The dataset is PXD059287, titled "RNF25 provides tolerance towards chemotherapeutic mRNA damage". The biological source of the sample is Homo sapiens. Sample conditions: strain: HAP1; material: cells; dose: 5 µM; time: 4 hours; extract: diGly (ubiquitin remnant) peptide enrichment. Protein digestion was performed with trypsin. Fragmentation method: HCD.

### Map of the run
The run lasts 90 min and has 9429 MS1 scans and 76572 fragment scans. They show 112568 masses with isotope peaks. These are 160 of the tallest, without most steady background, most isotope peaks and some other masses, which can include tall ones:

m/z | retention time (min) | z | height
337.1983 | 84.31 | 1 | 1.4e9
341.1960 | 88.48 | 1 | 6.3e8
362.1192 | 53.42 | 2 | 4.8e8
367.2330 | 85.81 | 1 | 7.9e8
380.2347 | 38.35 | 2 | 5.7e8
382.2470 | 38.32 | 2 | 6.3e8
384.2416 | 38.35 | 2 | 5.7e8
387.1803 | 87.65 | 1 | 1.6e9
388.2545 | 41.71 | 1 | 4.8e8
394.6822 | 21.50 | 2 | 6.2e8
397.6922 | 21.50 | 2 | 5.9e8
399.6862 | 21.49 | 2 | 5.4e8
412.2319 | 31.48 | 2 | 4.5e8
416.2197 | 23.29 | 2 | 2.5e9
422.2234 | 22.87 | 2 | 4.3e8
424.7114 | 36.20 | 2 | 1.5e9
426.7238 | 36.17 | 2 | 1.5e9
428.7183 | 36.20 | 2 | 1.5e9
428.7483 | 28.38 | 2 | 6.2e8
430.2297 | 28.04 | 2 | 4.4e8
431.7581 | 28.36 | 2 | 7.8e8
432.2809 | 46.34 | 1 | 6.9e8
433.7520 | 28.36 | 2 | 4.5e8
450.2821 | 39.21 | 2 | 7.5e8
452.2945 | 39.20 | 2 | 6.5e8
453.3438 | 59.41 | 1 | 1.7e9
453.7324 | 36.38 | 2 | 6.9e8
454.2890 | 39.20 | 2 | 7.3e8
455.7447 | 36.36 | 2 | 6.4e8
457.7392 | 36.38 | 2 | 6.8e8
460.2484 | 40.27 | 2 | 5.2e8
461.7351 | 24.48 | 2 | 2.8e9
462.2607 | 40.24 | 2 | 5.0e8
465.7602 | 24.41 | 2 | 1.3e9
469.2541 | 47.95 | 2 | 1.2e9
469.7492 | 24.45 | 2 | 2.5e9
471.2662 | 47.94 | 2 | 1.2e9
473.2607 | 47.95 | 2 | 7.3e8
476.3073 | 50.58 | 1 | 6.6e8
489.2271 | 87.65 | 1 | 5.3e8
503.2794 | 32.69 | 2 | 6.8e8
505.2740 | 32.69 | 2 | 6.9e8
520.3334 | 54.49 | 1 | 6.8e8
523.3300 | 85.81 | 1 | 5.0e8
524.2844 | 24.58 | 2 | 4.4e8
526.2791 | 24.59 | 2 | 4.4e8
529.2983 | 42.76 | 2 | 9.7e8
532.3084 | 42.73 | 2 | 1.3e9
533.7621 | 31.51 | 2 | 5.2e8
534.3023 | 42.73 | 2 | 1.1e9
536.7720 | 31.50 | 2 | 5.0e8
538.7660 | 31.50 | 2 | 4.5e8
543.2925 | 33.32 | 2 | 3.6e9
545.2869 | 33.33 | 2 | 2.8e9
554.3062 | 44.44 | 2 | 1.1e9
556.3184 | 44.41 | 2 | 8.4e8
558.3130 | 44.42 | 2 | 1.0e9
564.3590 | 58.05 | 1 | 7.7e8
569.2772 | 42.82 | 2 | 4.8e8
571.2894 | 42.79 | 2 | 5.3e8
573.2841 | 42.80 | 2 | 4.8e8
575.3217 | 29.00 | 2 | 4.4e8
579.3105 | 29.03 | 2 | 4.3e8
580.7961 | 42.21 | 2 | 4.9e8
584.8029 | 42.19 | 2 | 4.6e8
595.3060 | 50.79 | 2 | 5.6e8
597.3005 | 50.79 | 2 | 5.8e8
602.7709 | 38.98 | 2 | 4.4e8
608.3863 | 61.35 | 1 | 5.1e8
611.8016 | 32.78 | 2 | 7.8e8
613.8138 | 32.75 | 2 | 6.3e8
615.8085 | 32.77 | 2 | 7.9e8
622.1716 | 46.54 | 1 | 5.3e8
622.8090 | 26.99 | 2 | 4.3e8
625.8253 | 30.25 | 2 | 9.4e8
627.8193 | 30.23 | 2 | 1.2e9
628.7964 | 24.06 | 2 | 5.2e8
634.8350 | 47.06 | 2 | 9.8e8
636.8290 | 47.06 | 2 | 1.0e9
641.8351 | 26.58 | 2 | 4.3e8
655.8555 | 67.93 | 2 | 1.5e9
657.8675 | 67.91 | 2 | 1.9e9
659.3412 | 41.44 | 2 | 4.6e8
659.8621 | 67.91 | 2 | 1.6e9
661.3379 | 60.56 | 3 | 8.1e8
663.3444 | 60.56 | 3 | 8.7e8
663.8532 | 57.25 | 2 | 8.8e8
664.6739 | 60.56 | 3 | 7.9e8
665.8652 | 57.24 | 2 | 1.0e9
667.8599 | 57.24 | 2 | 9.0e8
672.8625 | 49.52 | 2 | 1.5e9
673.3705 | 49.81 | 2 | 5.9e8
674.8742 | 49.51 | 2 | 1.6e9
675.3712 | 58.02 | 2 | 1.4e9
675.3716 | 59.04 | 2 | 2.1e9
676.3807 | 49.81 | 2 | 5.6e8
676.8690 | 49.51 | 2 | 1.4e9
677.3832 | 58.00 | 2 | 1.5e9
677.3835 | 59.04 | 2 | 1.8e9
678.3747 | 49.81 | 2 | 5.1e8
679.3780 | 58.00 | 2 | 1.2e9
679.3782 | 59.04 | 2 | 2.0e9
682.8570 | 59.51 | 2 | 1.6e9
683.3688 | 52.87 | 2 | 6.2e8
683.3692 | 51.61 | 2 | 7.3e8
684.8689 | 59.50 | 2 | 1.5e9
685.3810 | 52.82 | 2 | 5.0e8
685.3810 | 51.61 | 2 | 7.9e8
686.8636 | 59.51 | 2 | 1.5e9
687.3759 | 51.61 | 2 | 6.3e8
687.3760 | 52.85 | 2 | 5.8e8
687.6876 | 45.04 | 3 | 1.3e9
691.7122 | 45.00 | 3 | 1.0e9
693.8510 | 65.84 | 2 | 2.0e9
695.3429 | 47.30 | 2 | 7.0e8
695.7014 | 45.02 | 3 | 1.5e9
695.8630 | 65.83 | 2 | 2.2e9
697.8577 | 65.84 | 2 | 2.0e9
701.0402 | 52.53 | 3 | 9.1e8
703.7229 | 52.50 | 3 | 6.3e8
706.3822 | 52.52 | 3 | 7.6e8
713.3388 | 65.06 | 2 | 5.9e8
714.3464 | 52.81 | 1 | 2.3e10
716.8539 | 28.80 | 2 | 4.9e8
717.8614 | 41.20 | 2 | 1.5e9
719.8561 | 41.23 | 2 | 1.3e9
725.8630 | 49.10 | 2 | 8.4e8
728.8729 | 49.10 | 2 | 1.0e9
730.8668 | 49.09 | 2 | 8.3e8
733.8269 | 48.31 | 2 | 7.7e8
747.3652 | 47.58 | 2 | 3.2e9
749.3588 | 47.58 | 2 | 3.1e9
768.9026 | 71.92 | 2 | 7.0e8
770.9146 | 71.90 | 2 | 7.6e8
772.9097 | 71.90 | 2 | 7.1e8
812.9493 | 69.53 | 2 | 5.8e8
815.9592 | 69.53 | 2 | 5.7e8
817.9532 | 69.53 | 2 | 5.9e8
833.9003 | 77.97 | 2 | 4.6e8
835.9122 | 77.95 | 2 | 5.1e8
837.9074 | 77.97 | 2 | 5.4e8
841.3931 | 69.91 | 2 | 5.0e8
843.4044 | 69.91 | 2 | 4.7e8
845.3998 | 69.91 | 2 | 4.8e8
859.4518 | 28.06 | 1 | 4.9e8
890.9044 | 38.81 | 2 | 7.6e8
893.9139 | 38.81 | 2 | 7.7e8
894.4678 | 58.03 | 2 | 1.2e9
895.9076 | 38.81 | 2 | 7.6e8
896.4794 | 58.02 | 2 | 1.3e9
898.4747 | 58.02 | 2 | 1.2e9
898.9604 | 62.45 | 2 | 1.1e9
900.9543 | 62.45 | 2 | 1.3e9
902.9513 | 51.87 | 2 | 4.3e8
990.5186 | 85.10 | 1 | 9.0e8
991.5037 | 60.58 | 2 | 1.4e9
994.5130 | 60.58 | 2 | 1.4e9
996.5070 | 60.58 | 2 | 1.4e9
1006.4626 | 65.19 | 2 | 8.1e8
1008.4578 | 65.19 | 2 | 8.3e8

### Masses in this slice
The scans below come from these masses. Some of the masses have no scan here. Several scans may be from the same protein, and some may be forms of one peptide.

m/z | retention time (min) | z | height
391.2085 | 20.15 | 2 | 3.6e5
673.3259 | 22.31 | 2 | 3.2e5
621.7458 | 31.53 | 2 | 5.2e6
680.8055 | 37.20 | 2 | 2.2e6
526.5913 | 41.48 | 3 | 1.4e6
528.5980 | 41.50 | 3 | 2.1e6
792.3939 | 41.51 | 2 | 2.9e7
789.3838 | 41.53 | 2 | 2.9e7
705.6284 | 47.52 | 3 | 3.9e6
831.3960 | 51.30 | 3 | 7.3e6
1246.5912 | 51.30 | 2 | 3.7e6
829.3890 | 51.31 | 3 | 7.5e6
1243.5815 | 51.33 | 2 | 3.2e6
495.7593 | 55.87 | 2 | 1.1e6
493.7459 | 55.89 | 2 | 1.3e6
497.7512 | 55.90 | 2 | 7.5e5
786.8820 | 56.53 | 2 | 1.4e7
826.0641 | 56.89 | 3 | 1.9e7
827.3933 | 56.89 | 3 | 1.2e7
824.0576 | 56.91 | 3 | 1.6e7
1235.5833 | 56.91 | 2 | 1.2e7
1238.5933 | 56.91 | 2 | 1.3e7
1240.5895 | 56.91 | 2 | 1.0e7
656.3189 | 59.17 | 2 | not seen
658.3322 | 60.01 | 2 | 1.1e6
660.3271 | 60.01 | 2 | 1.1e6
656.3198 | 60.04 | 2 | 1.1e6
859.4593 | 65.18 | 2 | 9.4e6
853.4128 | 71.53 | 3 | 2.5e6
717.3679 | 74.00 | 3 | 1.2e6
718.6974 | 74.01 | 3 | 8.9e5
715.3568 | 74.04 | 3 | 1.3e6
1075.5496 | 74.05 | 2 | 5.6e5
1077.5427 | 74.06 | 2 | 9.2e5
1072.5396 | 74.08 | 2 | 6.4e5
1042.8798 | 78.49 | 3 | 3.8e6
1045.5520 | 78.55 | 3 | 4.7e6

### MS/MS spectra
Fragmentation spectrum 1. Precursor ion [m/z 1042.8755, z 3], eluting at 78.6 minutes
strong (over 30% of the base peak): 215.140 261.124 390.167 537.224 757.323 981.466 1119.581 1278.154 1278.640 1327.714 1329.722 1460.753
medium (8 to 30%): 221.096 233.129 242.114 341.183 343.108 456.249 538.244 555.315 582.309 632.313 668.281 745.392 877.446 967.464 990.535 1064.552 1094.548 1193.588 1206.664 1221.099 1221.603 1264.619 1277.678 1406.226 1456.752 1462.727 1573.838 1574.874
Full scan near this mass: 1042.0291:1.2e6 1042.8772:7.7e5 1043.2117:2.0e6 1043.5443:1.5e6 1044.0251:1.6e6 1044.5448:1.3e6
Ion assignments: 1460.75 y(13); 215.14 b(2); 1573.84 y(14); 632.31 y(5); 1221.60 y(23)++ isotope; 745.39 y(6); 1277.68 y(24)++; 456.25 b(5)-H2O; 1264.62 y(11); 555.32 b(6)-H2O; 1193.59 y(10); 1221.10 y(23)++; 1064.55 y(9); 1456.75 y(28)++; 1406.23 y(27)++
Best candidate: TLTGTVIDSGDGVTHVIPVAEGYVIGSC[+125.0477]IK - strong, 90%
Protein: Actin-related protein 3 (ACTR3, P61158)

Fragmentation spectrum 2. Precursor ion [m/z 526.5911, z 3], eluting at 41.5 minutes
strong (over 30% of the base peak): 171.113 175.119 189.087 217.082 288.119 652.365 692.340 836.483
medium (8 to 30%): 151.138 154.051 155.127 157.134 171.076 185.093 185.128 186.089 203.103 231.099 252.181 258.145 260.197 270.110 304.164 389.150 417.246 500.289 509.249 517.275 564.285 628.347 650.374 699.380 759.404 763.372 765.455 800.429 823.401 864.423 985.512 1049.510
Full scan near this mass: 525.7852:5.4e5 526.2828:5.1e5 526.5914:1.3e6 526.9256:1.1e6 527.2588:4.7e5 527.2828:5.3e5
Ion assignments: 288.12 internal SEA; 692.34 y(5); 171.11 b(2); 175.12 y(1); 628.35 y(5)-CH4SO; 864.42 y(7); 763.37 y(6); 699.38 y(6)-CH4SO; 800.43 y(7)-CH4SO; 564.29 y(4); 417.25 y(3); 258.15 b(3); 304.16 y(2); 985.51 y(9)-CH4SO; 1049.51 y(9); 270.11 internal SEA-H2O
Best candidate: GLSEAAGQTAQM[Oxidation]LER - very strong, 99%
Protein: Chromosome-associated kinesin KIF4A (KIF4A, O95239)

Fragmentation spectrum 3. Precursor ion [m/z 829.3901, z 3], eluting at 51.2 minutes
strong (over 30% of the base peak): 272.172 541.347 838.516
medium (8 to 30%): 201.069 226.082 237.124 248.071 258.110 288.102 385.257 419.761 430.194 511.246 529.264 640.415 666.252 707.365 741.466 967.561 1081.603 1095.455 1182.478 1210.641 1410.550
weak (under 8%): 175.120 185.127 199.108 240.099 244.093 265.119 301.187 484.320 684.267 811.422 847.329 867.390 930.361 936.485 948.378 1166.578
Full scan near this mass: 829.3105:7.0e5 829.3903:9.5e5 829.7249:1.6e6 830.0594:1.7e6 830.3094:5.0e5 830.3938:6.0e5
Ion assignments: 838.52 y(8); 541.35 y(5); 272.17 y(2); 385.26 y(3); 1081.60 y(10); 237.12 a(2); 640.42 y(6); 419.76 y(8)++; 967.56 y(9); 430.19 internal TAEQ; 741.47 y(7); 258.11 internal EQ; 226.08 internal EN-H2O; 1210.64 y(11); 666.25 b(7)-H2O; 684.27 b(7); 240.10 internal EQ-H2O; 244.09 internal EN; 175.12 y(1); 265.12 b(2); 199.11 internal PT; 847.33 b(8); 930.36 b(9)-H2O; 948.38 b(9); 484.32 y(4)
Best candidate: TYSM[Oxidation]GGAYTAEQENEPTVGVIPR - very strong, 99%
Protein: Chromosome-associated kinesin KIF4A (KIF4A, O95239)

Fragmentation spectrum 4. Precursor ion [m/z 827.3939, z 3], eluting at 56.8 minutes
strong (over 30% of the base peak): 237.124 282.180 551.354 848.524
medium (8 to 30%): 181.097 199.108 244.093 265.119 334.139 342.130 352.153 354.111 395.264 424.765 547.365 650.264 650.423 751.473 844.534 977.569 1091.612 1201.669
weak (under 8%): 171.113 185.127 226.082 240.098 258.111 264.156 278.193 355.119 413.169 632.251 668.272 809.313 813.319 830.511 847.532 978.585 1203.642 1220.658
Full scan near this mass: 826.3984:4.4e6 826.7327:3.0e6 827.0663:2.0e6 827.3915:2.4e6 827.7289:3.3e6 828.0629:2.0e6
Ion assignments: 848.52 y(8); 237.12 a(2); 551.35 y(5); 282.18 y(2); 265.12 b(2); 1091.61 y(10); 395.26 y(3); 424.77 y(8)++; 650.42 y(6); 751.47 y(7); 352.15 b(3); 650.26 b(7)-H2O; 334.14 b(3)-H2O; 199.11 internal PT; 977.57 y(9); 244.09 internal EN; 181.10 internal PT-H2O; 1220.66 y(11); 226.08 internal EN-H2O; 240.10 internal EQ-H2O; 185.13 y(1); 171.11 internal PT-CO; 258.11 internal EQ; 668.27 b(7); 830.51 y(8)-H2O; 813.32 b(8)-H2O
Best candidate: TYSMGGAYTAEQENEPTVGVIPR[Label:13C(6)15N(4)] - very strong, 99%
Protein: Chromosome-associated kinesin KIF4A (KIF4A, O95239)

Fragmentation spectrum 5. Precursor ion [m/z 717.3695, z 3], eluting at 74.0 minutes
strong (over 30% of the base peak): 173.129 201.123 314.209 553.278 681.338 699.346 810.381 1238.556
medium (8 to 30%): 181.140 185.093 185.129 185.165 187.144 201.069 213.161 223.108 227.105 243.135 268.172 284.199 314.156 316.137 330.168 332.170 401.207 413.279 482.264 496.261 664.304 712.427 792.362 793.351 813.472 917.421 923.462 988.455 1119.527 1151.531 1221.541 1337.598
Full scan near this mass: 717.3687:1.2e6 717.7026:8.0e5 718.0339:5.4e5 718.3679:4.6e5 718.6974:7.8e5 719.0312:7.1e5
Ion assignments: 173.13 a(2); 201.12 b(2); 810.38 y(7); 681.34 y(6); 553.28 y(5); 1238.56 y(10); 314.21 b(3); 923.46 y(8); 1151.53 y(9); 664.30 y(6)-NH3; 185.17 internal VL-CO; 793.35 y(7)-NH3; 213.16 internal VL; 268.17 y(2); 284.20 internal LVA; 185.13 internal AL; 413.28 b(4); 496.26 y(4); 712.43 b(7); 401.21 internal ALDT; 813.47 b(8); 1221.54 y(10)-NH3; 332.17 y(6)-H2O++; 243.14 internal LE; 181.14 y(1); 792.36 y(7)-H2O; 330.17 internal LDT
Best candidate: TVLVALDTVSC[+125.0477]LEQGNNSR[+6.0201] - strong, 90%
Protein: Chromosome-associated kinesin KIF4A (KIF4A, O95239) (or a close relative)

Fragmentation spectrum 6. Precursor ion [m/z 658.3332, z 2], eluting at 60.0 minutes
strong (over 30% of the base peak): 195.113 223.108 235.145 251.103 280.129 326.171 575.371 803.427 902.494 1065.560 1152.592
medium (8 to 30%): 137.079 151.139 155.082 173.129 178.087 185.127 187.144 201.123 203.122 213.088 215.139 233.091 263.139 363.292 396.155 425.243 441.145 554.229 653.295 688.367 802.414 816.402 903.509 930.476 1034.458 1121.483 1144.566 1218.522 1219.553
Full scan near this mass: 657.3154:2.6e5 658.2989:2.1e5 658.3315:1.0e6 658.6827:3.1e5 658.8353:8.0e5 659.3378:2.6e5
Ion assignments: 803.43 y(6); 223.11 a(2); 575.37 y(5); 902.49 y(7); 251.10 b(2); 1065.56 y(8); 1152.59 y(9); 235.15 internal YV-CO; 326.17 internal PDL; 441.15 internal C[+125.0477]PD; 554.23 internal C[+125.0477]PDL; 396.16 b(3)-H2O; 213.09 internal PD; 425.24 internal PDLV; 151.14 y(1); 233.09 b(2)-H2O; 263.14 internal YV; 363.29 y(3)
Best candidate: YSYVC[+125.0477]PDLVK[+4.0251] - strong, 90%
Protein: Actin-related protein 3 (ACTR3, P61158)

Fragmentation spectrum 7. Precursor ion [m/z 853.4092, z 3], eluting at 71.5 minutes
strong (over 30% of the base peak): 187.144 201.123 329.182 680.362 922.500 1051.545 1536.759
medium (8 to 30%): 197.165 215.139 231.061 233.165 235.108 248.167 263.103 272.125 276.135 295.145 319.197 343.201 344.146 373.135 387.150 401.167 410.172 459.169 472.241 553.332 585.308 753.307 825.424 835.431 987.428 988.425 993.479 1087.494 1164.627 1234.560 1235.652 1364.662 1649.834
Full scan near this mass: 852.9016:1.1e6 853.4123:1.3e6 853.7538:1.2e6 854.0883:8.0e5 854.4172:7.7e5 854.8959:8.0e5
Ion assignments: 680.36 y(6); 1536.76 y(13); 1051.55 y(8); 922.50 y(7); 410.17 internal DFF; 1235.65 y(10); 263.10 internal DF; 387.15 b(4); 1164.63 y(9); 272.13 b(3); 231.06 internal DD; 459.17 internal DDLD; 344.15 internal DDL; 319.20 y(3); 295.15 internal FF; 1649.83 y(14); 373.14 internal GDEA; 825.42 y(14)++; 235.11 internal YA
Best candidate: GVDDLDFFIGDEAIEK[GG]PTYATK - strong, 90%
Protein: Actin-related protein 3 (ACTR3, P61158)

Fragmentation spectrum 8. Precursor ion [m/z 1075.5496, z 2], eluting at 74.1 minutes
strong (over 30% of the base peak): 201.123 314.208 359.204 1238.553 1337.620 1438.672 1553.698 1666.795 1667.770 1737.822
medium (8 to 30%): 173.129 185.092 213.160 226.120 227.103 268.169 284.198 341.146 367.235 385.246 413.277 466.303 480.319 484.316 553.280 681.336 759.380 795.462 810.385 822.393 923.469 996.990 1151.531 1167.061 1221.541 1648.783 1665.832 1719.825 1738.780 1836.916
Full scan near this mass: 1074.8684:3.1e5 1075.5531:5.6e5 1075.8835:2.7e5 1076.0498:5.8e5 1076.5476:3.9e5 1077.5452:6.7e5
Same neutral mass as scan 5, in a different charge state and at about the same time. The peaks in common include that scan's b(4), y(2), y(5), y(6), y(7), y(8), y(9) and y(10).
Ion assignments: 1238.55 y(10); 1553.70 y(13); 1666.80 y(14); 201.12 b(2); 1737.82 y(15); 314.21 b(3); 1438.67 y(12); 1337.62 y(11); 173.13 a(2); 1151.53 y(9); 553.28 y(5); 484.32 b(5); 681.34 y(6); 466.30 b(5)-H2O; 284.20 internal LVA; 413.28 b(4); 810.39 y(7); 268.17 y(2); 1221.54 y(10)-NH3; 1648.78 y(14)-H2O; 795.46 b(8)-H2O; 923.47 y(8); 1836.92 y(16); 213.16 internal VL; 1719.83 y(15)-H2O
Best candidate: TVLVALDTVSC[+125.0477]LEQGNNSR[+6.0201] - strong, 90%
Protein: Chromosome-associated kinesin KIF4A (KIF4A, O95239) (or a close relative)

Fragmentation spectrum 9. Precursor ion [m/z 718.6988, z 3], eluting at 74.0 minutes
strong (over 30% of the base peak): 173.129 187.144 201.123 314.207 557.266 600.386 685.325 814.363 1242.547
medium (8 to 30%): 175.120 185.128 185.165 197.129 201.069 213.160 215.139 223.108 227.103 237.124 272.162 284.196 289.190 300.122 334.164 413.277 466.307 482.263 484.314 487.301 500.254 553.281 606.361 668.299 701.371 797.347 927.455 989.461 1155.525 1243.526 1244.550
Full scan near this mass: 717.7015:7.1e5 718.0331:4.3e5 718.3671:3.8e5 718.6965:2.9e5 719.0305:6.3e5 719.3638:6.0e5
Relative to scan 5, the neutral mass is about 3.99 Da heavier. Shared peaks include that scan's b(2), b(3) and b(4). Shifted by that mass: that scan's y(1) to 185.13, y(2) to 272.16, y(4) to 500.25, y(5) to 557.27, y(6) to 685.33.
Ion assignments: 173.13 a(2); 201.12 b(2); 557.27 y(5); 685.33 y(6); 1242.55 y(10); 814.36 y(7); 314.21 b(3); 927.46 y(8); 1155.53 y(9); 185.17 internal VL-CO; 185.13 y(1); 413.28 b(4); 272.16 y(2); 284.20 internal LVA; 213.16 internal VL; 797.35 y(7)-NH3; 466.31 b(5)-H2O; 668.30 y(6)-NH3; 484.31 b(5); 500.25 y(4); 334.16 y(6)-H2O++
Best candidate: TVLVALDTVSC[+125.0477]LEQGNNSR[+10.0083] - strong, 90%
Protein: Chromosome-associated kinesin KIF4A (KIF4A, O95239) (or a close relative)

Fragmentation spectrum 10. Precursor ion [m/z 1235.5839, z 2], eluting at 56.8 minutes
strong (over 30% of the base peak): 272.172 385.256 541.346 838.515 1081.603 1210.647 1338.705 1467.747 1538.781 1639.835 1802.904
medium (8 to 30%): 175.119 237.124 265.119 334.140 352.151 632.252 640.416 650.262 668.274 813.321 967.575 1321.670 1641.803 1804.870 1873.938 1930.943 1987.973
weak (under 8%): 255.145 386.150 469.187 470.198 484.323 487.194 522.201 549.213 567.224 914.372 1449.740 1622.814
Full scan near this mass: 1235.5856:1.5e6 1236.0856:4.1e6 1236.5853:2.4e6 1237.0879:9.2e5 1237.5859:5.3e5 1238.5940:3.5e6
Relative to scan 4, the neutral mass is about 10.01 Da lighter. The peaks in common include scan 4's b(2), b(3) and b(7). Shifted by that mass: scan 4's y(1) to 175.12, y(2) to 272.17, y(3) to 385.26, y(5) to 541.35, y(6) to 640.42.
Ion assignments: 838.52 y(8); 272.17 y(2); 541.35 y(5); 1639.84 y(15); 1538.78 y(14); 1467.75 y(13); 1802.90 y(16); 1338.71 y(12); 385.26 y(3); 1081.60 y(10); 1210.65 y(11); 650.26 b(7)-H2O; 237.12 a(2); 334.14 b(3)-H2O; 1987.97 y(19); 265.12 b(2); 352.15 b(3); 175.12 y(1); 640.42 y(6); 1873.94 y(17); 668.27 b(7); 1321.67 y(12)-NH3; 1930.94 y(18); 813.32 b(8)-H2O; 522.20 b(5)-H2O; 1622.81 y(15)-NH3; 255.15 y(2)-NH3; 1449.74 y(13)-H2O; 914.37 b(9)-H2O; 484.32 y(4)
Best candidate: TYSMGGAYTAEQENEPTVGVIPR - very strong, 99%
Protein: Chromosome-associated kinesin KIF4A (KIF4A, O95239)

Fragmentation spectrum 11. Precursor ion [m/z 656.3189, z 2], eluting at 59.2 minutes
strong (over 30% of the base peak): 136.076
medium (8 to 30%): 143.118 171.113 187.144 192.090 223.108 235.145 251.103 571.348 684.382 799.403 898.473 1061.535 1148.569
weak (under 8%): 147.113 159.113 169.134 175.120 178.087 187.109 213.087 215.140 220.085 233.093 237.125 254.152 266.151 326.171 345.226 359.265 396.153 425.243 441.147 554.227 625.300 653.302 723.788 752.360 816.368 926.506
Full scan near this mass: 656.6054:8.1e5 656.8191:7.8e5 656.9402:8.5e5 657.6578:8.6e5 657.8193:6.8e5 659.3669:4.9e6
Relative to scan 6, this peptide measures about 4.03 Da lighter. The peaks in common include scan 6's b(2). Shifted by that mass: that scan's y(1) to 147.11, y(3) to 359.27, y(5) to 571.35, y(6) to 799.40, y(7) to 898.47.
Ion assignments: 136.08 Y immonium; 799.40 y(6); 223.11 a(2); 571.35 y(5); 898.47 y(7); 251.10 b(2); 1061.54 y(8); 1148.57 y(9); 441.15 internal C[+125.0477]PD; 554.23 internal C[+125.0477]PDL; 326.17 internal PDL; 396.15 b(3)-H2O; 359.27 y(3); 147.11 y(1); 213.09 internal PD; 425.24 internal PDLV; 233.09 b(2)-H2O
Best candidate: YSYVC[+125.0477]PDLVK - strong, 90%
Protein: Actin-related protein 3 (ACTR3, P61158)

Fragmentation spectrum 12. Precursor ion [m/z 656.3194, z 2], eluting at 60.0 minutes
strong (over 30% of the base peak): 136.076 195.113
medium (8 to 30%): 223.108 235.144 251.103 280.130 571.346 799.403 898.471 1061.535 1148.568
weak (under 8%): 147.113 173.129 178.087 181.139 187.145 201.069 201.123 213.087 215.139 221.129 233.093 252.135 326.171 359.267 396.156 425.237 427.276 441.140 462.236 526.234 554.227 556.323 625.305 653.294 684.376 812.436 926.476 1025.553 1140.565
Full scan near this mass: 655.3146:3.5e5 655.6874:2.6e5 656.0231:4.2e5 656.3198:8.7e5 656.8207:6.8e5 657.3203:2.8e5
Same precursor as scan 11. Shared peaks include scan 11's b(2), y(1), y(3), y(5), y(6), y(7), y(8) and y(9).
Ion assignments: 136.08 Y immonium; 799.40 y(6); 223.11 a(2); 571.35 y(5); 251.10 b(2); 898.47 y(7); 1148.57 y(9); 1061.54 y(8); 396.16 b(3)-H2O; 326.17 internal PDL; 554.23 internal C[+125.0477]PDL; 147.11 y(1); 359.27 y(3); 213.09 internal PD; 233.09 b(2)-H2O; 425.24 internal PDLV
Best candidate: YSYVC[+125.0477]PDLVK - strong, 90%
Protein: Actin-related protein 3 (ACTR3, P61158)

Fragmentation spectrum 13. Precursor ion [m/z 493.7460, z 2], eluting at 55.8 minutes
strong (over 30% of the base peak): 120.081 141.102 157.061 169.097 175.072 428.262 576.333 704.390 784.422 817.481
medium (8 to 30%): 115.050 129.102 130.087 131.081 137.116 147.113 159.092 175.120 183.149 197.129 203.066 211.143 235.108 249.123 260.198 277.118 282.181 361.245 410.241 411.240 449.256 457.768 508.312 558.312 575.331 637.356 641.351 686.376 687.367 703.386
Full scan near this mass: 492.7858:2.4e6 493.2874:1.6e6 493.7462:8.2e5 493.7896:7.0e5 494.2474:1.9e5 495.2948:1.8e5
Ion assignments: 120.08 F immonium; 175.07 a(2); 784.42 y(6); 203.07 b(2); 508.31 y(4); 147.11 y(1); 637.36 y(5); 361.25 y(3); 129.10 y(1)-H2O; 260.20 y(2); 130.09 y(1)-NH3
Best candidate: SDFEFTLK - very strong, 99%
Protein: Chromosome-associated kinesin KIF4A (KIF4A, O95239) (or a close relative)

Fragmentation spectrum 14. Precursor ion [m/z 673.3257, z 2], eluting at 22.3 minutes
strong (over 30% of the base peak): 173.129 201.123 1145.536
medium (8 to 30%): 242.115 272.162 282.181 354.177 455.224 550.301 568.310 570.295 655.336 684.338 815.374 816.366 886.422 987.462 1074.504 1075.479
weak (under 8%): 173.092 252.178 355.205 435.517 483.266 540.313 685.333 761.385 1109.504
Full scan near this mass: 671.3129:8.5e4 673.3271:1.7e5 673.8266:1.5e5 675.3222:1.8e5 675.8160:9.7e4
Ion assignments: 173.13 a(2); 1145.54 y(11); 201.12 b(2); 815.37 y(7); 886.42 y(8); 1074.50 y(10); 987.46 y(9); 684.34 y(6); 272.16 b(3); 570.30 y(5); 483.27 y(4); 173.09 internal TA; 355.21 y(3)
Best candidate: TVASTAMNSQSSR[Label:13C(6)] - very strong, 99%
Protein: Chromosome-associated kinesin KIF4A (KIF4A, O95239) (or a close relative)

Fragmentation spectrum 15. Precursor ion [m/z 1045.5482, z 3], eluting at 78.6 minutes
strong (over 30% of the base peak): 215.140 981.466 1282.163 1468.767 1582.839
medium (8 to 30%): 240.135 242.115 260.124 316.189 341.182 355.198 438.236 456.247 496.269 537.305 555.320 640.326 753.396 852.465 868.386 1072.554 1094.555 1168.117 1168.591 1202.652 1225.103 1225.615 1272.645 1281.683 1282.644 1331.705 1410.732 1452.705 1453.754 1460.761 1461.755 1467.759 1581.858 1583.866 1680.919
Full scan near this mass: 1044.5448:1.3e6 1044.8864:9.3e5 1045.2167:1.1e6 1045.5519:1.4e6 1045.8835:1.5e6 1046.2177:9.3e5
Compared with scan 1, the neutral mass is about 8.02 Da heavier. Shared peaks include that scan's b(2). Moved by the same mass: scan 1's y(5) to 640.33, y(6) to 753.40, y(9) to 1072.55, y(11) to 1272.65, y(13) to 1468.77.
Ion assignments: 1468.77 y(13); 215.14 b(2); 1581.86 y(14); 640.33 y(5); 1225.62 y(23)++ isotope; 242.12 internal TGT-H2O; 753.40 y(6); 456.25 b(5)-H2O; 555.32 b(6)-H2O; 1272.65 y(11); 1225.10 y(23)++; 1460.76 y(28)++; 316.19 b(3); 260.12 internal TGT; 355.20 b(4)-H2O; 852.47 y(7); 1072.55 y(9); 496.27 y(3); 1680.92 y(15)
Best candidate: TLTGTVIDSGDGVTHVIPVAEGYVIGSC[+125.0477]IK[+8.0142] - strong, 90%
Protein: Actin-related protein 3 (ACTR3, P61158)

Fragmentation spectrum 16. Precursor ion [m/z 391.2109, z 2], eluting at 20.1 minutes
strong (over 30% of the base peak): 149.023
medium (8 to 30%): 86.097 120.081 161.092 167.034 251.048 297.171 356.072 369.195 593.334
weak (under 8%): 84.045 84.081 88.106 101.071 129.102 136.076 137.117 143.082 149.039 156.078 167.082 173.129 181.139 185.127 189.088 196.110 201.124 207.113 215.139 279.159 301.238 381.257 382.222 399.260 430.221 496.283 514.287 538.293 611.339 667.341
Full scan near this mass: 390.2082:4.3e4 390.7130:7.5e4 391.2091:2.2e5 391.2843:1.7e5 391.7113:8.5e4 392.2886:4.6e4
Ion assignments: 86.10 L/I immonium; 297.17 y(5)++; 593.33 y(5); 161.09 a(2); 496.28 y(4); 381.26 y(3); 189.09 b(2); 181.14 y(1)
Best candidate: TSPDSLR[Label:13C(6)] - very strong, 98%
Protein: Serine/arginine-rich splicing factor 8 (SRSF8, Q9BRL6) (or a close relative)

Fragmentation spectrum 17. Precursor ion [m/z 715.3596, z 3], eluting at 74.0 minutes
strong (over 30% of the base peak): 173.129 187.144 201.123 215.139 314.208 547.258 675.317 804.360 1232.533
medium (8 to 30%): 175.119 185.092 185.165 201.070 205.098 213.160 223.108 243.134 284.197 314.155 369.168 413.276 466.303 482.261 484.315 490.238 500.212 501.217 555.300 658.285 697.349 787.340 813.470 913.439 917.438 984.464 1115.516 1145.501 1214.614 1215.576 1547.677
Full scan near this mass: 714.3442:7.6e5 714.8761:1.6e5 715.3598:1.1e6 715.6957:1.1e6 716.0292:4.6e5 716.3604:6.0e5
Against scan 8, this peptide measures about 6.03 Da lighter. The peaks in common include scan 8's b(2), b(3), b(4) and b(5). Shifted by that mass: that scan's y(5) to 547.26, y(6) to 675.32, y(7) to 804.36, y(8) to 917.44, y(9) to 1145.50.
Ion assignments: 173.13 a(2); 201.12 b(2); 1232.53 y(10); 675.32 y(6); 547.26 y(5); 804.36 y(7); 314.21 b(3); 215.14 internal LE-CO; 917.44 y(8); 1145.50 y(9); 185.17 internal VL-CO; 658.29 y(6)-NH3; 787.34 y(7)-NH3; 284.20 internal LVA; 213.16 internal VL; 484.32 b(5); 466.30 b(5)-H2O; 413.28 b(4); 1547.68 y(13); 490.24 y(4); 813.47 b(8); 243.13 internal LE; 175.12 y(1)
Best candidate: TVLVALDTVSC[+125.0477]LEQGNNSR - strong, 90%
Protein: Chromosome-associated kinesin KIF4A (KIF4A, O95239) (or a close relative)

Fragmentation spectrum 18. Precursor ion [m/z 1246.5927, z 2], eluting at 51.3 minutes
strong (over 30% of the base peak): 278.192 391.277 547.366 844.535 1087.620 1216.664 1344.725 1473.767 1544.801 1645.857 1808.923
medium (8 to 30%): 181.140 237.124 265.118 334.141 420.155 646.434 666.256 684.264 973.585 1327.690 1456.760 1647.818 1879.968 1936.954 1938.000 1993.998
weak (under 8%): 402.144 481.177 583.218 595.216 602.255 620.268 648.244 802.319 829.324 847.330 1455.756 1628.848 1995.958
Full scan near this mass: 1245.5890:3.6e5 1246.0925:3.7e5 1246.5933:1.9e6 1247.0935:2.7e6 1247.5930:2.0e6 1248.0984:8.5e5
Against scan 3, this peptide measures about 6.02 Da heavier. Recurring here: scan 3's b(2), b(7) and b(8). Shifted by that mass: that scan's y(1) to 181.14, y(2) to 278.19, y(3) to 391.28, y(5) to 547.37, y(6) to 646.43.
Ion assignments: 844.54 y(8); 278.19 y(2); 547.37 y(5); 1645.86 y(15); 1544.80 y(14); 1808.92 y(16); 1473.77 y(13); 1344.73 y(12); 391.28 y(3); 1087.62 y(10); 1216.66 y(11); 666.26 b(7)-H2O; 973.59 y(9); 1994.00 y(19); 181.14 y(1); 684.26 b(7); 237.12 a(2); 1879.97 y(17); 646.43 y(6); 1936.95 y(18); 265.12 b(2); 1327.69 y(12)-NH3; 1456.76 y(13)-H2O isotope; 334.14 b(3)-H2O; 1455.76 y(13)-H2O; 620.27 b(7)-CH4SO; 829.32 b(8)-H2O; 481.18 b(4)-H2O; 595.22 b(6)-H2O; 847.33 b(8)
Best candidate: TYSM[Oxidation]GGAYTAEQENEPTVGVIPR[Label:13C(6)] - very strong, 99%
Protein: Chromosome-associated kinesin KIF4A (KIF4A, O95239)

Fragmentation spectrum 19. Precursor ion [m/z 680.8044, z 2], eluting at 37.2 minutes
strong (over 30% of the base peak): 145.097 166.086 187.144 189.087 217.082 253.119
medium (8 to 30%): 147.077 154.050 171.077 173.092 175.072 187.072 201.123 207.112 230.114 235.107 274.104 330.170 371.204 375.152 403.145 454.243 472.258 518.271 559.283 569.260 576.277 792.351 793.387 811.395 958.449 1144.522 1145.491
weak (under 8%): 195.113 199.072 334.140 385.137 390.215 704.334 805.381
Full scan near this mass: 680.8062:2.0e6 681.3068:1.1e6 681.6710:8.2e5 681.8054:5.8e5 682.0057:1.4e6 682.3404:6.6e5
Ion assignments: 189.09 a(2); 217.08 b(2); 253.12 y(2); 166.09 y(1); 274.10 b(3); 175.07 internal SS; 403.15 b(4); 187.07 internal EG; 371.20 internal K[GG]Q; 811.40 y(6); 793.39 y(6)-H2O; 1144.52 y(9); 235.11 y(2)-H2O; 792.35 b(6); 375.15 a(4); 518.27 internal FK[GG]Q; 569.26 y(5); 576.28 internal GEFK[GG]; 147.08 internal SS-CO; 559.28 internal K[GG]QTS; 230.11 internal QT; 385.14 b(4)-H2O; 199.07 b(2)-H2O; 334.14 internal GEF; 390.22 internal FK[GG]
Best candidate: SEGEFK[GG]QTSSF - very strong, 99%
Protein: Junctional adhesion molecule A (F11R, Q9Y624)

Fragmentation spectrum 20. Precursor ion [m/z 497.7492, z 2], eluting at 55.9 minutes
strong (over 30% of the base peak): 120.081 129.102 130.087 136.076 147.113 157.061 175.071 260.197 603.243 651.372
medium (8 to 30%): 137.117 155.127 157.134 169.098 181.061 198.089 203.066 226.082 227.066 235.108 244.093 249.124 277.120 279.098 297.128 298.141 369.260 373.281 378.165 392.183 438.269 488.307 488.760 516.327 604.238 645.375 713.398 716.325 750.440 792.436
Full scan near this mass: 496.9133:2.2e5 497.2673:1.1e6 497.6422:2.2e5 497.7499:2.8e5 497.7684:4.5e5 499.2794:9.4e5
Compared with scan 13, this peptide measures about 8.01 Da heavier. Shared peaks include that scan's b(2). Moved by the same mass: that scan's y(3) to 369.26, y(4) to 516.33, y(5) to 645.38, y(6) to 792.44.
Ion assignments: 120.08 F immonium; 175.07 a(2); 792.44 y(6); 155.13 y(1); 203.07 b(2); 516.33 y(4); 378.17 internal EFT; 645.38 y(5); 369.26 y(3); 137.12 y(1)-H2O
Best candidate: SDFEFTLK[Label:13C(6)15N(2)] - moderate, 80%; or none of these - very weak, 20%
Protein: Chromosome-associated kinesin KIF4A (KIF4A, O95239) (or a close relative), if the peptide is right

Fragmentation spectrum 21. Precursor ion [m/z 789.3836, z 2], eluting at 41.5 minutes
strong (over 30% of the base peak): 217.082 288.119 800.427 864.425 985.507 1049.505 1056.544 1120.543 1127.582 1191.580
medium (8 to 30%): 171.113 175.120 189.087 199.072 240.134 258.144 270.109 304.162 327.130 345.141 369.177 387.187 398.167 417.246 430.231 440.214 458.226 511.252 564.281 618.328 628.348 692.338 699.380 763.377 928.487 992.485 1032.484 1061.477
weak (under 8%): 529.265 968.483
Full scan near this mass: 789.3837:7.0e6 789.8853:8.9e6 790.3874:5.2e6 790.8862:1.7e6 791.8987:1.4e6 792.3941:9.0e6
Same neutral mass as scan 2, at another charge and at about the same time. Shared peaks include that scan's y(1), y(2), y(3), y(4), y(5), y(6), y(7) and y(9).
Ion assignments: 1049.51 y(9); 985.51 y(9)-CH4SO; 1120.54 y(10); 1056.54 y(10)-CH4SO; 864.43 y(7); 288.12 internal SEA; 217.08 internal SE; 1191.58 y(11); 800.43 y(7)-CH4SO; 1127.58 y(11)-CH4SO; 763.38 y(6); 171.11 b(2); 992.49 y(8); 258.14 b(3); 175.12 y(1); 240.13 b(3)-H2O; 699.38 y(6)-CH4SO; 369.18 b(4)-H2O; 928.49 y(8)-CH4SO; 692.34 y(5); 440.21 b(5)-H2O; 430.23 a(5); 564.28 y(4); 1032.48 y(9)-NH3; 199.07 internal SE-H2O; 270.11 internal SEA-H2O; 304.16 y(2); 417.25 y(3); 511.25 b(6)-H2O; 458.23 b(5); 387.19 b(4); 189.09 internal SE-CO; 529.27 b(6)
Best candidate: GLSEAAGQTAQM[Oxidation]LER - very strong, 99%
Protein: Chromosome-associated kinesin KIF4A (KIF4A, O95239)

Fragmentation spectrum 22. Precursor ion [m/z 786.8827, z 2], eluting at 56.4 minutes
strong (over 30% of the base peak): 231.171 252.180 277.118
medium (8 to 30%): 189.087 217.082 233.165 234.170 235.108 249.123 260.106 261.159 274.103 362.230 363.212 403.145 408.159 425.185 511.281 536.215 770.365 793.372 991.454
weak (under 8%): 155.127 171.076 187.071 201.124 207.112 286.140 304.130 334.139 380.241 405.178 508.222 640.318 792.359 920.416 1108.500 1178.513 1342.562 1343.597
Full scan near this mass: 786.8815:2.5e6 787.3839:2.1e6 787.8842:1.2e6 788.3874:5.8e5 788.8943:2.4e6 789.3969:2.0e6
Against scan 19, this peptide measures about 212.16 Da heavier. Shared peaks include scan 19's b(2), b(3), b(4) and b(6).
Ion assignments: 231.17 y(2); 217.08 b(2); 189.09 a(2); 274.10 b(3); 403.15 b(4); 792.36 b(6); 334.14 internal GEF; 920.42 b(7); 1178.51 b(10)-NH3; 1108.50 b(9)
Best candidate: SEGEFK[GG]QTSSFLV - very strong, 99%
Protein: Junctional adhesion molecule A (F11R, Q9Y624)

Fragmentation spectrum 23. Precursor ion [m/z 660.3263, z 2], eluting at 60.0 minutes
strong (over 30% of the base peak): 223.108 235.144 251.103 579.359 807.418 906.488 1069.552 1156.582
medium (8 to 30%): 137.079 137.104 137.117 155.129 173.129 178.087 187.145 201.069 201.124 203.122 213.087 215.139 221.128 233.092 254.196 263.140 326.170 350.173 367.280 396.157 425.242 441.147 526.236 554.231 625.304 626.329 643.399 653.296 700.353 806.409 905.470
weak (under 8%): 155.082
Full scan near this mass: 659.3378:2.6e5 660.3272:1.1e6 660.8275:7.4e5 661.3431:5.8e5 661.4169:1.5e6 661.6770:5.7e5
Relative to scan 12, this peptide measures about 8.01 Da heavier. Shared peaks include that scan's b(2). Shifted by that mass: scan 12's y(1) to 155.13, y(3) to 367.28, y(5) to 579.36, y(6) to 807.42, y(7) to 906.49.
Ion assignments: 223.11 a(2); 807.42 y(6); 579.36 y(5); 906.49 y(7); 251.10 b(2); 235.14 internal YV-CO; 1069.55 y(8); 1156.58 y(9); 554.23 internal C[+125.0477]PDL; 326.17 internal PDL; 396.16 b(3)-H2O; 441.15 internal C[+125.0477]PD; 155.13 y(1); 425.24 internal PDLV; 213.09 internal PD; 263.14 internal YV; 367.28 y(3); 233.09 b(2)-H2O; 254.20 y(2); 137.12 y(1)-H2O; 350.17 internal SYV
Best candidate: YSYVC[+125.0477]PDLVK[+8.0142] - strong, 90%
Protein: Actin-related protein 3 (ACTR3, P61158)

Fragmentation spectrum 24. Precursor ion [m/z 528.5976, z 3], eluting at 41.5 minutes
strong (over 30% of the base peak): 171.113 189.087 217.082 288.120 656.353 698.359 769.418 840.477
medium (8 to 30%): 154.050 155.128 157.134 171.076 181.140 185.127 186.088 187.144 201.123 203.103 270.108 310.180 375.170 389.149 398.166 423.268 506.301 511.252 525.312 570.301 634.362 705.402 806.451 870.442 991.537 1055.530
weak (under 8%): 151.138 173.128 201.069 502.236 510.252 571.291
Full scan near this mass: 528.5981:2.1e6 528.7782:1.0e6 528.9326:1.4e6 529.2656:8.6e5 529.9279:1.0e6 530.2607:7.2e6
Compared with scan 21, this peptide measures about 6.02 Da heavier. Recurring here: that scan's b(2). Moved by the same mass: that scan's y(1) to 181.14, y(2) to 310.18, y(3) to 423.27, y(4) to 570.30, y(5) to 698.36.
Ion assignments: 288.12 internal SEA; 698.36 y(5); 171.11 b(2); 634.36 y(5)-CH4SO; 870.44 y(7); 181.14 y(1); 570.30 y(4); 806.45 y(7)-CH4SO; 423.27 y(3); 506.30 y(4)-CH4SO; 705.40 y(6)-CH4SO; 270.11 internal SEA-H2O; 1055.53 y(9); 511.25 b(6)-H2O; 310.18 y(2)
Best candidate: GLSEAAGQTAQM[Oxidation]LER[Label:13C(6)] - very strong, 99%
Protein: Chromosome-associated kinesin KIF4A (KIF4A, O95239)

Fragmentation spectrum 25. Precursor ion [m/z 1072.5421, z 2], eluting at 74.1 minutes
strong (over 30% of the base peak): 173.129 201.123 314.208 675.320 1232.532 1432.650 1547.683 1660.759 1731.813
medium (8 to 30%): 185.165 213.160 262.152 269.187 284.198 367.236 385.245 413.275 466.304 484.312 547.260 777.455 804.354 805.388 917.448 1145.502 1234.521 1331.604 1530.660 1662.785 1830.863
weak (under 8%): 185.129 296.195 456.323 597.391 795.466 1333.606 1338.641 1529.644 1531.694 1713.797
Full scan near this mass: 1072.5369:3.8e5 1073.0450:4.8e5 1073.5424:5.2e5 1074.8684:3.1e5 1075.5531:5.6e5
The same neutral mass as scan 17, in a different charge state and at about the same time. Shared peaks include scan 17's b(5), y(5), y(6), y(7), y(8), y(9), y(10) and y(13).
Ion assignments: 1232.53 y(10); 201.12 b(2); 314.21 b(3); 1547.68 y(13); 1731.81 y(15); 1432.65 y(12); 1660.76 y(14); 675.32 y(6); 173.13 a(2); 1331.60 y(11); 547.26 y(5); 484.31 b(5); 1145.50 y(9); 804.35 y(7); 413.28 b(4); 466.30 b(5)-H2O; 213.16 internal VL; 917.45 y(8); 185.17 internal VL-CO; 284.20 internal LVA; 1830.86 y(16); 1530.66 y(13)-NH3; 262.15 y(2); 795.47 b(8)-H2O; 1713.80 y(15)-H2O; 296.20 b(3)-H2O; 185.13 internal AL; 597.39 b(6)
Best candidate: TVLVALDTVSC[+125.0477]LEQGNNSR - strong, 90%
Protein: Chromosome-associated kinesin KIF4A (KIF4A, O95239) (or a close relative)

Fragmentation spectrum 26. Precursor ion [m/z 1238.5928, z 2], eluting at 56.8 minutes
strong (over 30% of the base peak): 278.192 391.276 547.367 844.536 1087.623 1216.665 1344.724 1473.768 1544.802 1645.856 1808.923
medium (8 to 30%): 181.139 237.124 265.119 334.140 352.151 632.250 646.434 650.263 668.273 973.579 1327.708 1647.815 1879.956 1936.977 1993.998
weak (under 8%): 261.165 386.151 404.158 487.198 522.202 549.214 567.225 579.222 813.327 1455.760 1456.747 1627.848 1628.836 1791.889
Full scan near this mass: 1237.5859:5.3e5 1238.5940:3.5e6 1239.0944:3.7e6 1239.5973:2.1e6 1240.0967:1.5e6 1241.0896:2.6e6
Compared with scan 10, the neutral mass is about 6.02 Da heavier. The peaks in common include that scan's b(2), b(3) and b(7). Moved by the same mass: scan 10's y(1) to 181.14, y(2) to 278.19, y(3) to 391.28, y(5) to 547.37, y(6) to 646.43.
Ion assignments: 844.54 y(8); 278.19 y(2); 547.37 y(5); 1645.86 y(15); 1544.80 y(14); 1473.77 y(13); 1808.92 y(16); 1344.72 y(12); 391.28 y(3); 1216.67 y(11); 1087.62 y(10); 650.26 b(7)-H2O; 237.12 a(2); 1994.00 y(19); 334.14 b(3)-H2O; 973.58 y(9); 265.12 b(2); 352.15 b(3); 181.14 y(1); 1936.98 y(18); 646.43 y(6); 1879.96 y(17); 1327.71 y(12)-NH3; 668.27 b(7); 1456.75 y(13)-NH3; 813.33 b(8)-H2O; 1628.84 y(15)-NH3; 579.22 b(6)-H2O; 1455.76 y(13)-H2O; 261.17 y(2)-NH3; 1791.89 y(16)-NH3; 522.20 b(5)-H2O; 1627.85 y(15)-H2O
Best candidate: TYSMGGAYTAEQENEPTVGVIPR[Label:13C(6)] - very strong, 99%
Protein: Chromosome-associated kinesin KIF4A (KIF4A, O95239)

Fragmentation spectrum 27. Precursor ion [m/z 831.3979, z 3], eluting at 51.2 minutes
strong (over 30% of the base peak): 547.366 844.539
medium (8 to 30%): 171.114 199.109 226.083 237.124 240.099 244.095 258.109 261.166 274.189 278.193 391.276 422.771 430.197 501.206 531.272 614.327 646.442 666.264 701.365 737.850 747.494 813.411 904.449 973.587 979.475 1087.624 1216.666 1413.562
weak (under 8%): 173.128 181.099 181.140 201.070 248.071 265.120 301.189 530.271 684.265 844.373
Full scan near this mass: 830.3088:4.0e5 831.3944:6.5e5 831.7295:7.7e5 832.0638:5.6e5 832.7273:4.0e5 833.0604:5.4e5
Same neutral mass as scan 18, in a different charge state and at about the same time. Shared peaks include that scan's y(2), y(3), y(5), y(6), y(8), y(9), y(10) and y(11).
Ion assignments: 844.54 y(8); 547.37 y(5); 278.19 y(2); 1087.62 y(10); 237.12 a(2); 391.28 y(3); 422.77 y(8)++; 747.49 y(7); 646.44 y(6); 973.59 y(9); 274.19 y(5)++; 1216.67 y(11); 258.11 internal EQ; 171.11 internal PT-CO; 244.10 internal EN; 199.11 internal PT; 430.20 internal TAEQ; 240.10 internal EQ-H2O; 226.08 internal EN-H2O; 666.26 b(7)-H2O; 261.17 y(2)-NH3; 181.14 y(1); 265.12 b(2); 684.27 b(7); 181.10 internal PT-H2O
Best candidate: TYSM[Oxidation]GGAYTAEQENEPTVGVIPR[Label:13C(6)] - very strong, 99%
Protein: Chromosome-associated kinesin KIF4A (KIF4A, O95239)

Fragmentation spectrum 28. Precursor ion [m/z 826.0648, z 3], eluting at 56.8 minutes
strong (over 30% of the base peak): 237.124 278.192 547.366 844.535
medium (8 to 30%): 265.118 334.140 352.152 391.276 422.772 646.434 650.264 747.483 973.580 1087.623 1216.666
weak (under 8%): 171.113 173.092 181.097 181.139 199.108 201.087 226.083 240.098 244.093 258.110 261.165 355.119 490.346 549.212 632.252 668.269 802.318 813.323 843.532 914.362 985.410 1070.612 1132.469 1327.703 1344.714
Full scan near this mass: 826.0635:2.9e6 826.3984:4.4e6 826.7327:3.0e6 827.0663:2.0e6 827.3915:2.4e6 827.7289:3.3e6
The same neutral mass as scan 26, at another charge and at about the same time. Recurring here: that scan's y(3), y(5), y(6), y(8), y(9), y(10), y(11) and y(12).
Ion assignments: 844.54 y(8); 237.12 a(2); 547.37 y(5); 278.19 y(2); 391.28 y(3); 265.12 b(2); 1087.62 y(10); 646.43 y(6); 422.77 y(8)++; 747.48 y(7); 1216.67 y(11); 352.15 b(3); 334.14 b(3)-H2O; 973.58 y(9); 650.26 b(7)-H2O; 199.11 internal PT; 244.09 internal EN; 171.11 internal PT-CO; 258.11 internal EQ; 261.17 y(2)-NH3; 226.08 internal EN-H2O; 181.14 y(1); 240.10 internal EQ-H2O; 181.10 internal PT-H2O; 668.27 b(7); 490.35 y(4); 813.32 b(8)-H2O; 173.09 internal TA; 1327.70 y(12)-NH3; 201.09 internal AE; 1344.71 y(12); 1132.47 b(11); 985.41 b(10)-H2O
Best candidate: TYSMGGAYTAEQENEPTVGVIPR[Label:13C(6)] - very strong, 99%
Protein: Chromosome-associated kinesin KIF4A (KIF4A, O95239)

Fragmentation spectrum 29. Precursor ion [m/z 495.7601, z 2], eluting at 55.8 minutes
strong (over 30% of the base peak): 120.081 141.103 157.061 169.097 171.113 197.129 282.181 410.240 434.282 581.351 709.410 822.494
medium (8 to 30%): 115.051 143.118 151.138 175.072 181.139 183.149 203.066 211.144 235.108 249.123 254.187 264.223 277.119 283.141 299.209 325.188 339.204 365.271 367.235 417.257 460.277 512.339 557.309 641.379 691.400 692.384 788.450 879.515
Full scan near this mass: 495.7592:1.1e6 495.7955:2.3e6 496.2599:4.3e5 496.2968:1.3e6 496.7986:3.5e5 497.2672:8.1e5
Relative to scan 13, the neutral mass is about 4.03 Da heavier. Shared peaks include scan 13's b(2). Shifted by that mass: that scan's y(1) to 151.14, y(2) to 264.22, y(3) to 365.27, y(4) to 512.34, y(5) to 641.38.
Ion assignments: 120.08 F immonium; 175.07 a(2); 788.45 y(6); 203.07 b(2); 512.34 y(4); 641.38 y(5); 151.14 y(1); 264.22 y(2); 365.27 y(3)
Best candidate: SDFEFTLK[Label:2H(4)] - strong, 95%
Protein: Chromosome-associated kinesin KIF4A (KIF4A, O95239) (or a close relative)

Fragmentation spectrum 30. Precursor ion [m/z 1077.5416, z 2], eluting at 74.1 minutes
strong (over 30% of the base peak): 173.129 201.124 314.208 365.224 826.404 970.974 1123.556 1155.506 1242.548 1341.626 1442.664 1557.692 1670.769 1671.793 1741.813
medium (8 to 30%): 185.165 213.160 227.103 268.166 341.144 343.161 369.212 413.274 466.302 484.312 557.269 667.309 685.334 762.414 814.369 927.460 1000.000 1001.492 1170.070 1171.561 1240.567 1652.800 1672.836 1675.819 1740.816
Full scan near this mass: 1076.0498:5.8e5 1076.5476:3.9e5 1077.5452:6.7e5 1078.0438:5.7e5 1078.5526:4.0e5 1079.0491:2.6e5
The same neutral mass as scan 9, in a different charge state and at about the same time. Recurring here: that scan's b(4), b(5), y(5), y(6), y(7), y(8), y(9) and y(10).
Ion assignments: 1242.55 y(10); 201.12 b(2); 314.21 b(3); 1557.69 y(13); 1741.81 y(15); 1670.77 y(14); 1442.66 y(12); 173.13 a(2); 1341.63 y(11); 1155.51 y(9); 484.31 b(5); 685.33 y(6); 557.27 y(5); 466.30 b(5)-H2O; 667.31 y(6)-H2O; 413.27 b(4); 927.46 y(8); 213.16 internal VL; 814.37 y(7); 185.17 internal VL-CO
Best candidate: TVLVALDTVSC[+125.0477]LEQGNNSR[+10.0083] - strong, 90%
Protein: Chromosome-associated kinesin KIF4A (KIF4A, O95239) (or a close relative)

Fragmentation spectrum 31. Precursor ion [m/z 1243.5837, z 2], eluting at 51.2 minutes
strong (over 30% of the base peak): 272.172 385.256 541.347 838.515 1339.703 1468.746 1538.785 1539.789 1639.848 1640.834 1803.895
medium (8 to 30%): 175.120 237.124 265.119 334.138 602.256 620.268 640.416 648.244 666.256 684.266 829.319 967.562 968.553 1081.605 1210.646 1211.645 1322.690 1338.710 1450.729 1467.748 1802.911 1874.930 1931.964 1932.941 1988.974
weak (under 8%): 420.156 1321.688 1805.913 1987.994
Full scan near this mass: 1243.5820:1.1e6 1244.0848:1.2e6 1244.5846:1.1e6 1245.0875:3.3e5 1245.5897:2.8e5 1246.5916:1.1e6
Same neutral mass as scan 3, in a different charge state and at about the same time. Recurring here: that scan's y(2), y(3), y(5), y(6), y(8), y(9), y(10) and y(11).
Ion assignments: 272.17 y(2); 838.52 y(8); 541.35 y(5); 1539.79 y(14) isotope; 385.26 y(3); 1339.70 y(12) isotope; 1538.79 y(14); 1639.85 y(15); 1338.71 y(12); 1467.75 y(13); 1081.61 y(10); 1211.65 y(11) isotope; 1802.91 y(16); 1210.65 y(11); 666.26 b(7)-H2O; 967.56 y(9); 237.12 a(2); 175.12 y(1); 684.27 b(7); 829.32 b(8)-H2O; 1322.69 y(12)-NH3 isotope; 334.14 b(3)-H2O; 640.42 y(6); 620.27 b(7)-CH4SO; 265.12 b(2); 1450.73 y(13)-NH3; 1987.99 y(19); 1321.69 y(12)-NH3
Best candidate: TYSM[Oxidation]GGAYTAEQENEPTVGVIPR - very strong, 99%
Protein: Chromosome-associated kinesin KIF4A (KIF4A, O95239)

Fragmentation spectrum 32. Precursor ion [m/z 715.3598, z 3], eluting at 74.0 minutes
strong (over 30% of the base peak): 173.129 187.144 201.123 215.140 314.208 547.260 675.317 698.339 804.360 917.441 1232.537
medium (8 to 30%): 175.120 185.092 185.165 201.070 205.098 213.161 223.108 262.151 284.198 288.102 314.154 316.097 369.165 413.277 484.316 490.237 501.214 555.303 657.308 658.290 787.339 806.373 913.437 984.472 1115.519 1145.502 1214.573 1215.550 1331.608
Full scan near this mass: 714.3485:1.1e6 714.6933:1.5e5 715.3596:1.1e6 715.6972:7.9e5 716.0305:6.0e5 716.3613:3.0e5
Same precursor as scan 17 and at about the same time. Recurring here: scan 17's y(1), y(4), y(5), y(6), y(7), y(8), y(9) and y(10).
Ion assignments: 173.13 a(2); 201.12 b(2); 547.26 y(5); 804.36 y(7); 675.32 y(6); 1232.54 y(10); 314.21 b(3); 917.44 y(8); 1145.50 y(9); 658.29 y(6)-NH3; 213.16 internal VL; 185.17 internal VL-CO; 175.12 y(1); 484.32 b(5); 490.24 y(4); 1331.61 y(11); 787.34 y(7)-NH3; 284.20 internal LVA; 288.10 internal SC[+125.0477]-CO; 262.15 y(2); 413.28 b(4); 316.10 internal SC[+125.0477]; 657.31 y(6)-H2O
Best candidate: TVLVALDTVSC[+125.0477]LEQGNNSR - strong, 90%
Protein: Chromosome-associated kinesin KIF4A (KIF4A, O95239) (or a close relative)

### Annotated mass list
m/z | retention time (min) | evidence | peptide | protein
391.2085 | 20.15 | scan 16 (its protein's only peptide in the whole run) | TSPDSLR[Label:13C(6)] | SRSF8 (or a close relative) (rests on one peptide)
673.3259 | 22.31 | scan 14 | TVASTAMNSQSSR[Label:13C(6)] | KIF4A (or a close relative)
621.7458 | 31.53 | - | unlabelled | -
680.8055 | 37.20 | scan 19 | SEGEFK[GG]QTSSF | F11R
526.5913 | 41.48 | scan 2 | GLSEAAGQTAQM[Oxidation]LER | KIF4A
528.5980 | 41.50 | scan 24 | GLSEAAGQTAQM[Oxidation]LER[Label:13C(6)] | KIF4A
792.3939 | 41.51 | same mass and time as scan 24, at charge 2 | GLSEAAGQTAQM[Oxidation]LER[Label:13C(6)] | KIF4A
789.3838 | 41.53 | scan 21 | GLSEAAGQTAQM[Oxidation]LER | KIF4A
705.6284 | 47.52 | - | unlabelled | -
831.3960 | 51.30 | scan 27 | TYSM[Oxidation]GGAYTAEQENEPTVGVIPR[Label:13C(6)] | KIF4A
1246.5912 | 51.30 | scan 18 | TYSM[Oxidation]GGAYTAEQENEPTVGVIPR[Label:13C(6)] | KIF4A
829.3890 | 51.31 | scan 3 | TYSM[Oxidation]GGAYTAEQENEPTVGVIPR | KIF4A
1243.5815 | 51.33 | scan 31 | TYSM[Oxidation]GGAYTAEQENEPTVGVIPR | KIF4A
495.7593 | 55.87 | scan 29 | SDFEFTLK[Label:2H(4)] | KIF4A (or a close relative)
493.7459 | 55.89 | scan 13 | SDFEFTLK | KIF4A (or a close relative)
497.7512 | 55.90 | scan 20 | SDFEFTLK[Label:13C(6)15N(2)] (uncertain) | KIF4A (or a close relative), if the peptide is right
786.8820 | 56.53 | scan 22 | SEGEFK[GG]QTSSFLV | F11R
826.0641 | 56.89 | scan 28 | TYSMGGAYTAEQENEPTVGVIPR[Label:13C(6)] | KIF4A
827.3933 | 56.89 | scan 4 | TYSMGGAYTAEQENEPTVGVIPR[Label:13C(6)15N(4)] | KIF4A
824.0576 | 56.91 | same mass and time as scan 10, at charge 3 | TYSMGGAYTAEQENEPTVGVIPR | KIF4A
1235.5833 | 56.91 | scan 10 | TYSMGGAYTAEQENEPTVGVIPR | KIF4A
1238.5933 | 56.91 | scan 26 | TYSMGGAYTAEQENEPTVGVIPR[Label:13C(6)] | KIF4A
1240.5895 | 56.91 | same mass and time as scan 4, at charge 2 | TYSMGGAYTAEQENEPTVGVIPR[Label:13C(6)15N(4)] | KIF4A
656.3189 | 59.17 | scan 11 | YSYVC[+125.0477]PDLVK | ACTR3
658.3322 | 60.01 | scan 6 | YSYVC[+125.0477]PDLVK[+4.0251] | ACTR3
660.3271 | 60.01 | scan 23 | YSYVC[+125.0477]PDLVK[+8.0142] | ACTR3
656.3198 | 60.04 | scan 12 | YSYVC[+125.0477]PDLVK | ACTR3
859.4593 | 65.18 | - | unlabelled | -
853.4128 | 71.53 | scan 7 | GVDDLDFFIGDEAIEK[GG]PTYATK | ACTR3
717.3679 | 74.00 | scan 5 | TVLVALDTVSC[+125.0477]LEQGNNSR[+6.0201] | KIF4A (or a close relative)
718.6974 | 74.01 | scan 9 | TVLVALDTVSC[+125.0477]LEQGNNSR[+10.0083] | KIF4A (or a close relative)
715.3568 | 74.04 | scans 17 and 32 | TVLVALDTVSC[+125.0477]LEQGNNSR | KIF4A (or a close relative)
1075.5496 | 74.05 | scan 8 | TVLVALDTVSC[+125.0477]LEQGNNSR[+6.0201] | KIF4A (or a close relative)
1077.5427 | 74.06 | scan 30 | TVLVALDTVSC[+125.0477]LEQGNNSR[+10.0083] | KIF4A (or a close relative)
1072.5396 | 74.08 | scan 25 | TVLVALDTVSC[+125.0477]LEQGNNSR | KIF4A (or a close relative)
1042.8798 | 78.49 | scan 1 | TLTGTVIDSGDGVTHVIPVAEGYVIGSC[+125.0477]IK | ACTR3
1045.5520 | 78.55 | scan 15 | TLTGTVIDSGDGVTHVIPVAEGYVIGSC[+125.0477]IK[+8.0142] | ACTR3

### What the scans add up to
- Scans 1, 6, 7, 11, 12, 15 and 23: 3 peptides of Actin-related protein 3 (ACTR3, P61158). These scans cover residues 54-75, 162-191 and 231-240 of its 418 residues.
- Scans 2, 3, 4, 5, 8, 9, 10, 13, 14, 17, 18, 21, 24, 25, 26, 27, 28, 29, 30, 31 and 32: 5 peptides of Chromosome-associated kinesin KIF4A (KIF4A, O95239). These scans cover residues 95-117, 130-137, 180-211 and 405-419 of its 1232 residues. 3 of the peptides could also come from a close relative. Scan 20 may belong here too.
- Scans 19 and 22: 2 peptides of Junctional adhesion molecule A (F11R, Q9Y624). These scans cover residues 287-299 of its 299 residues.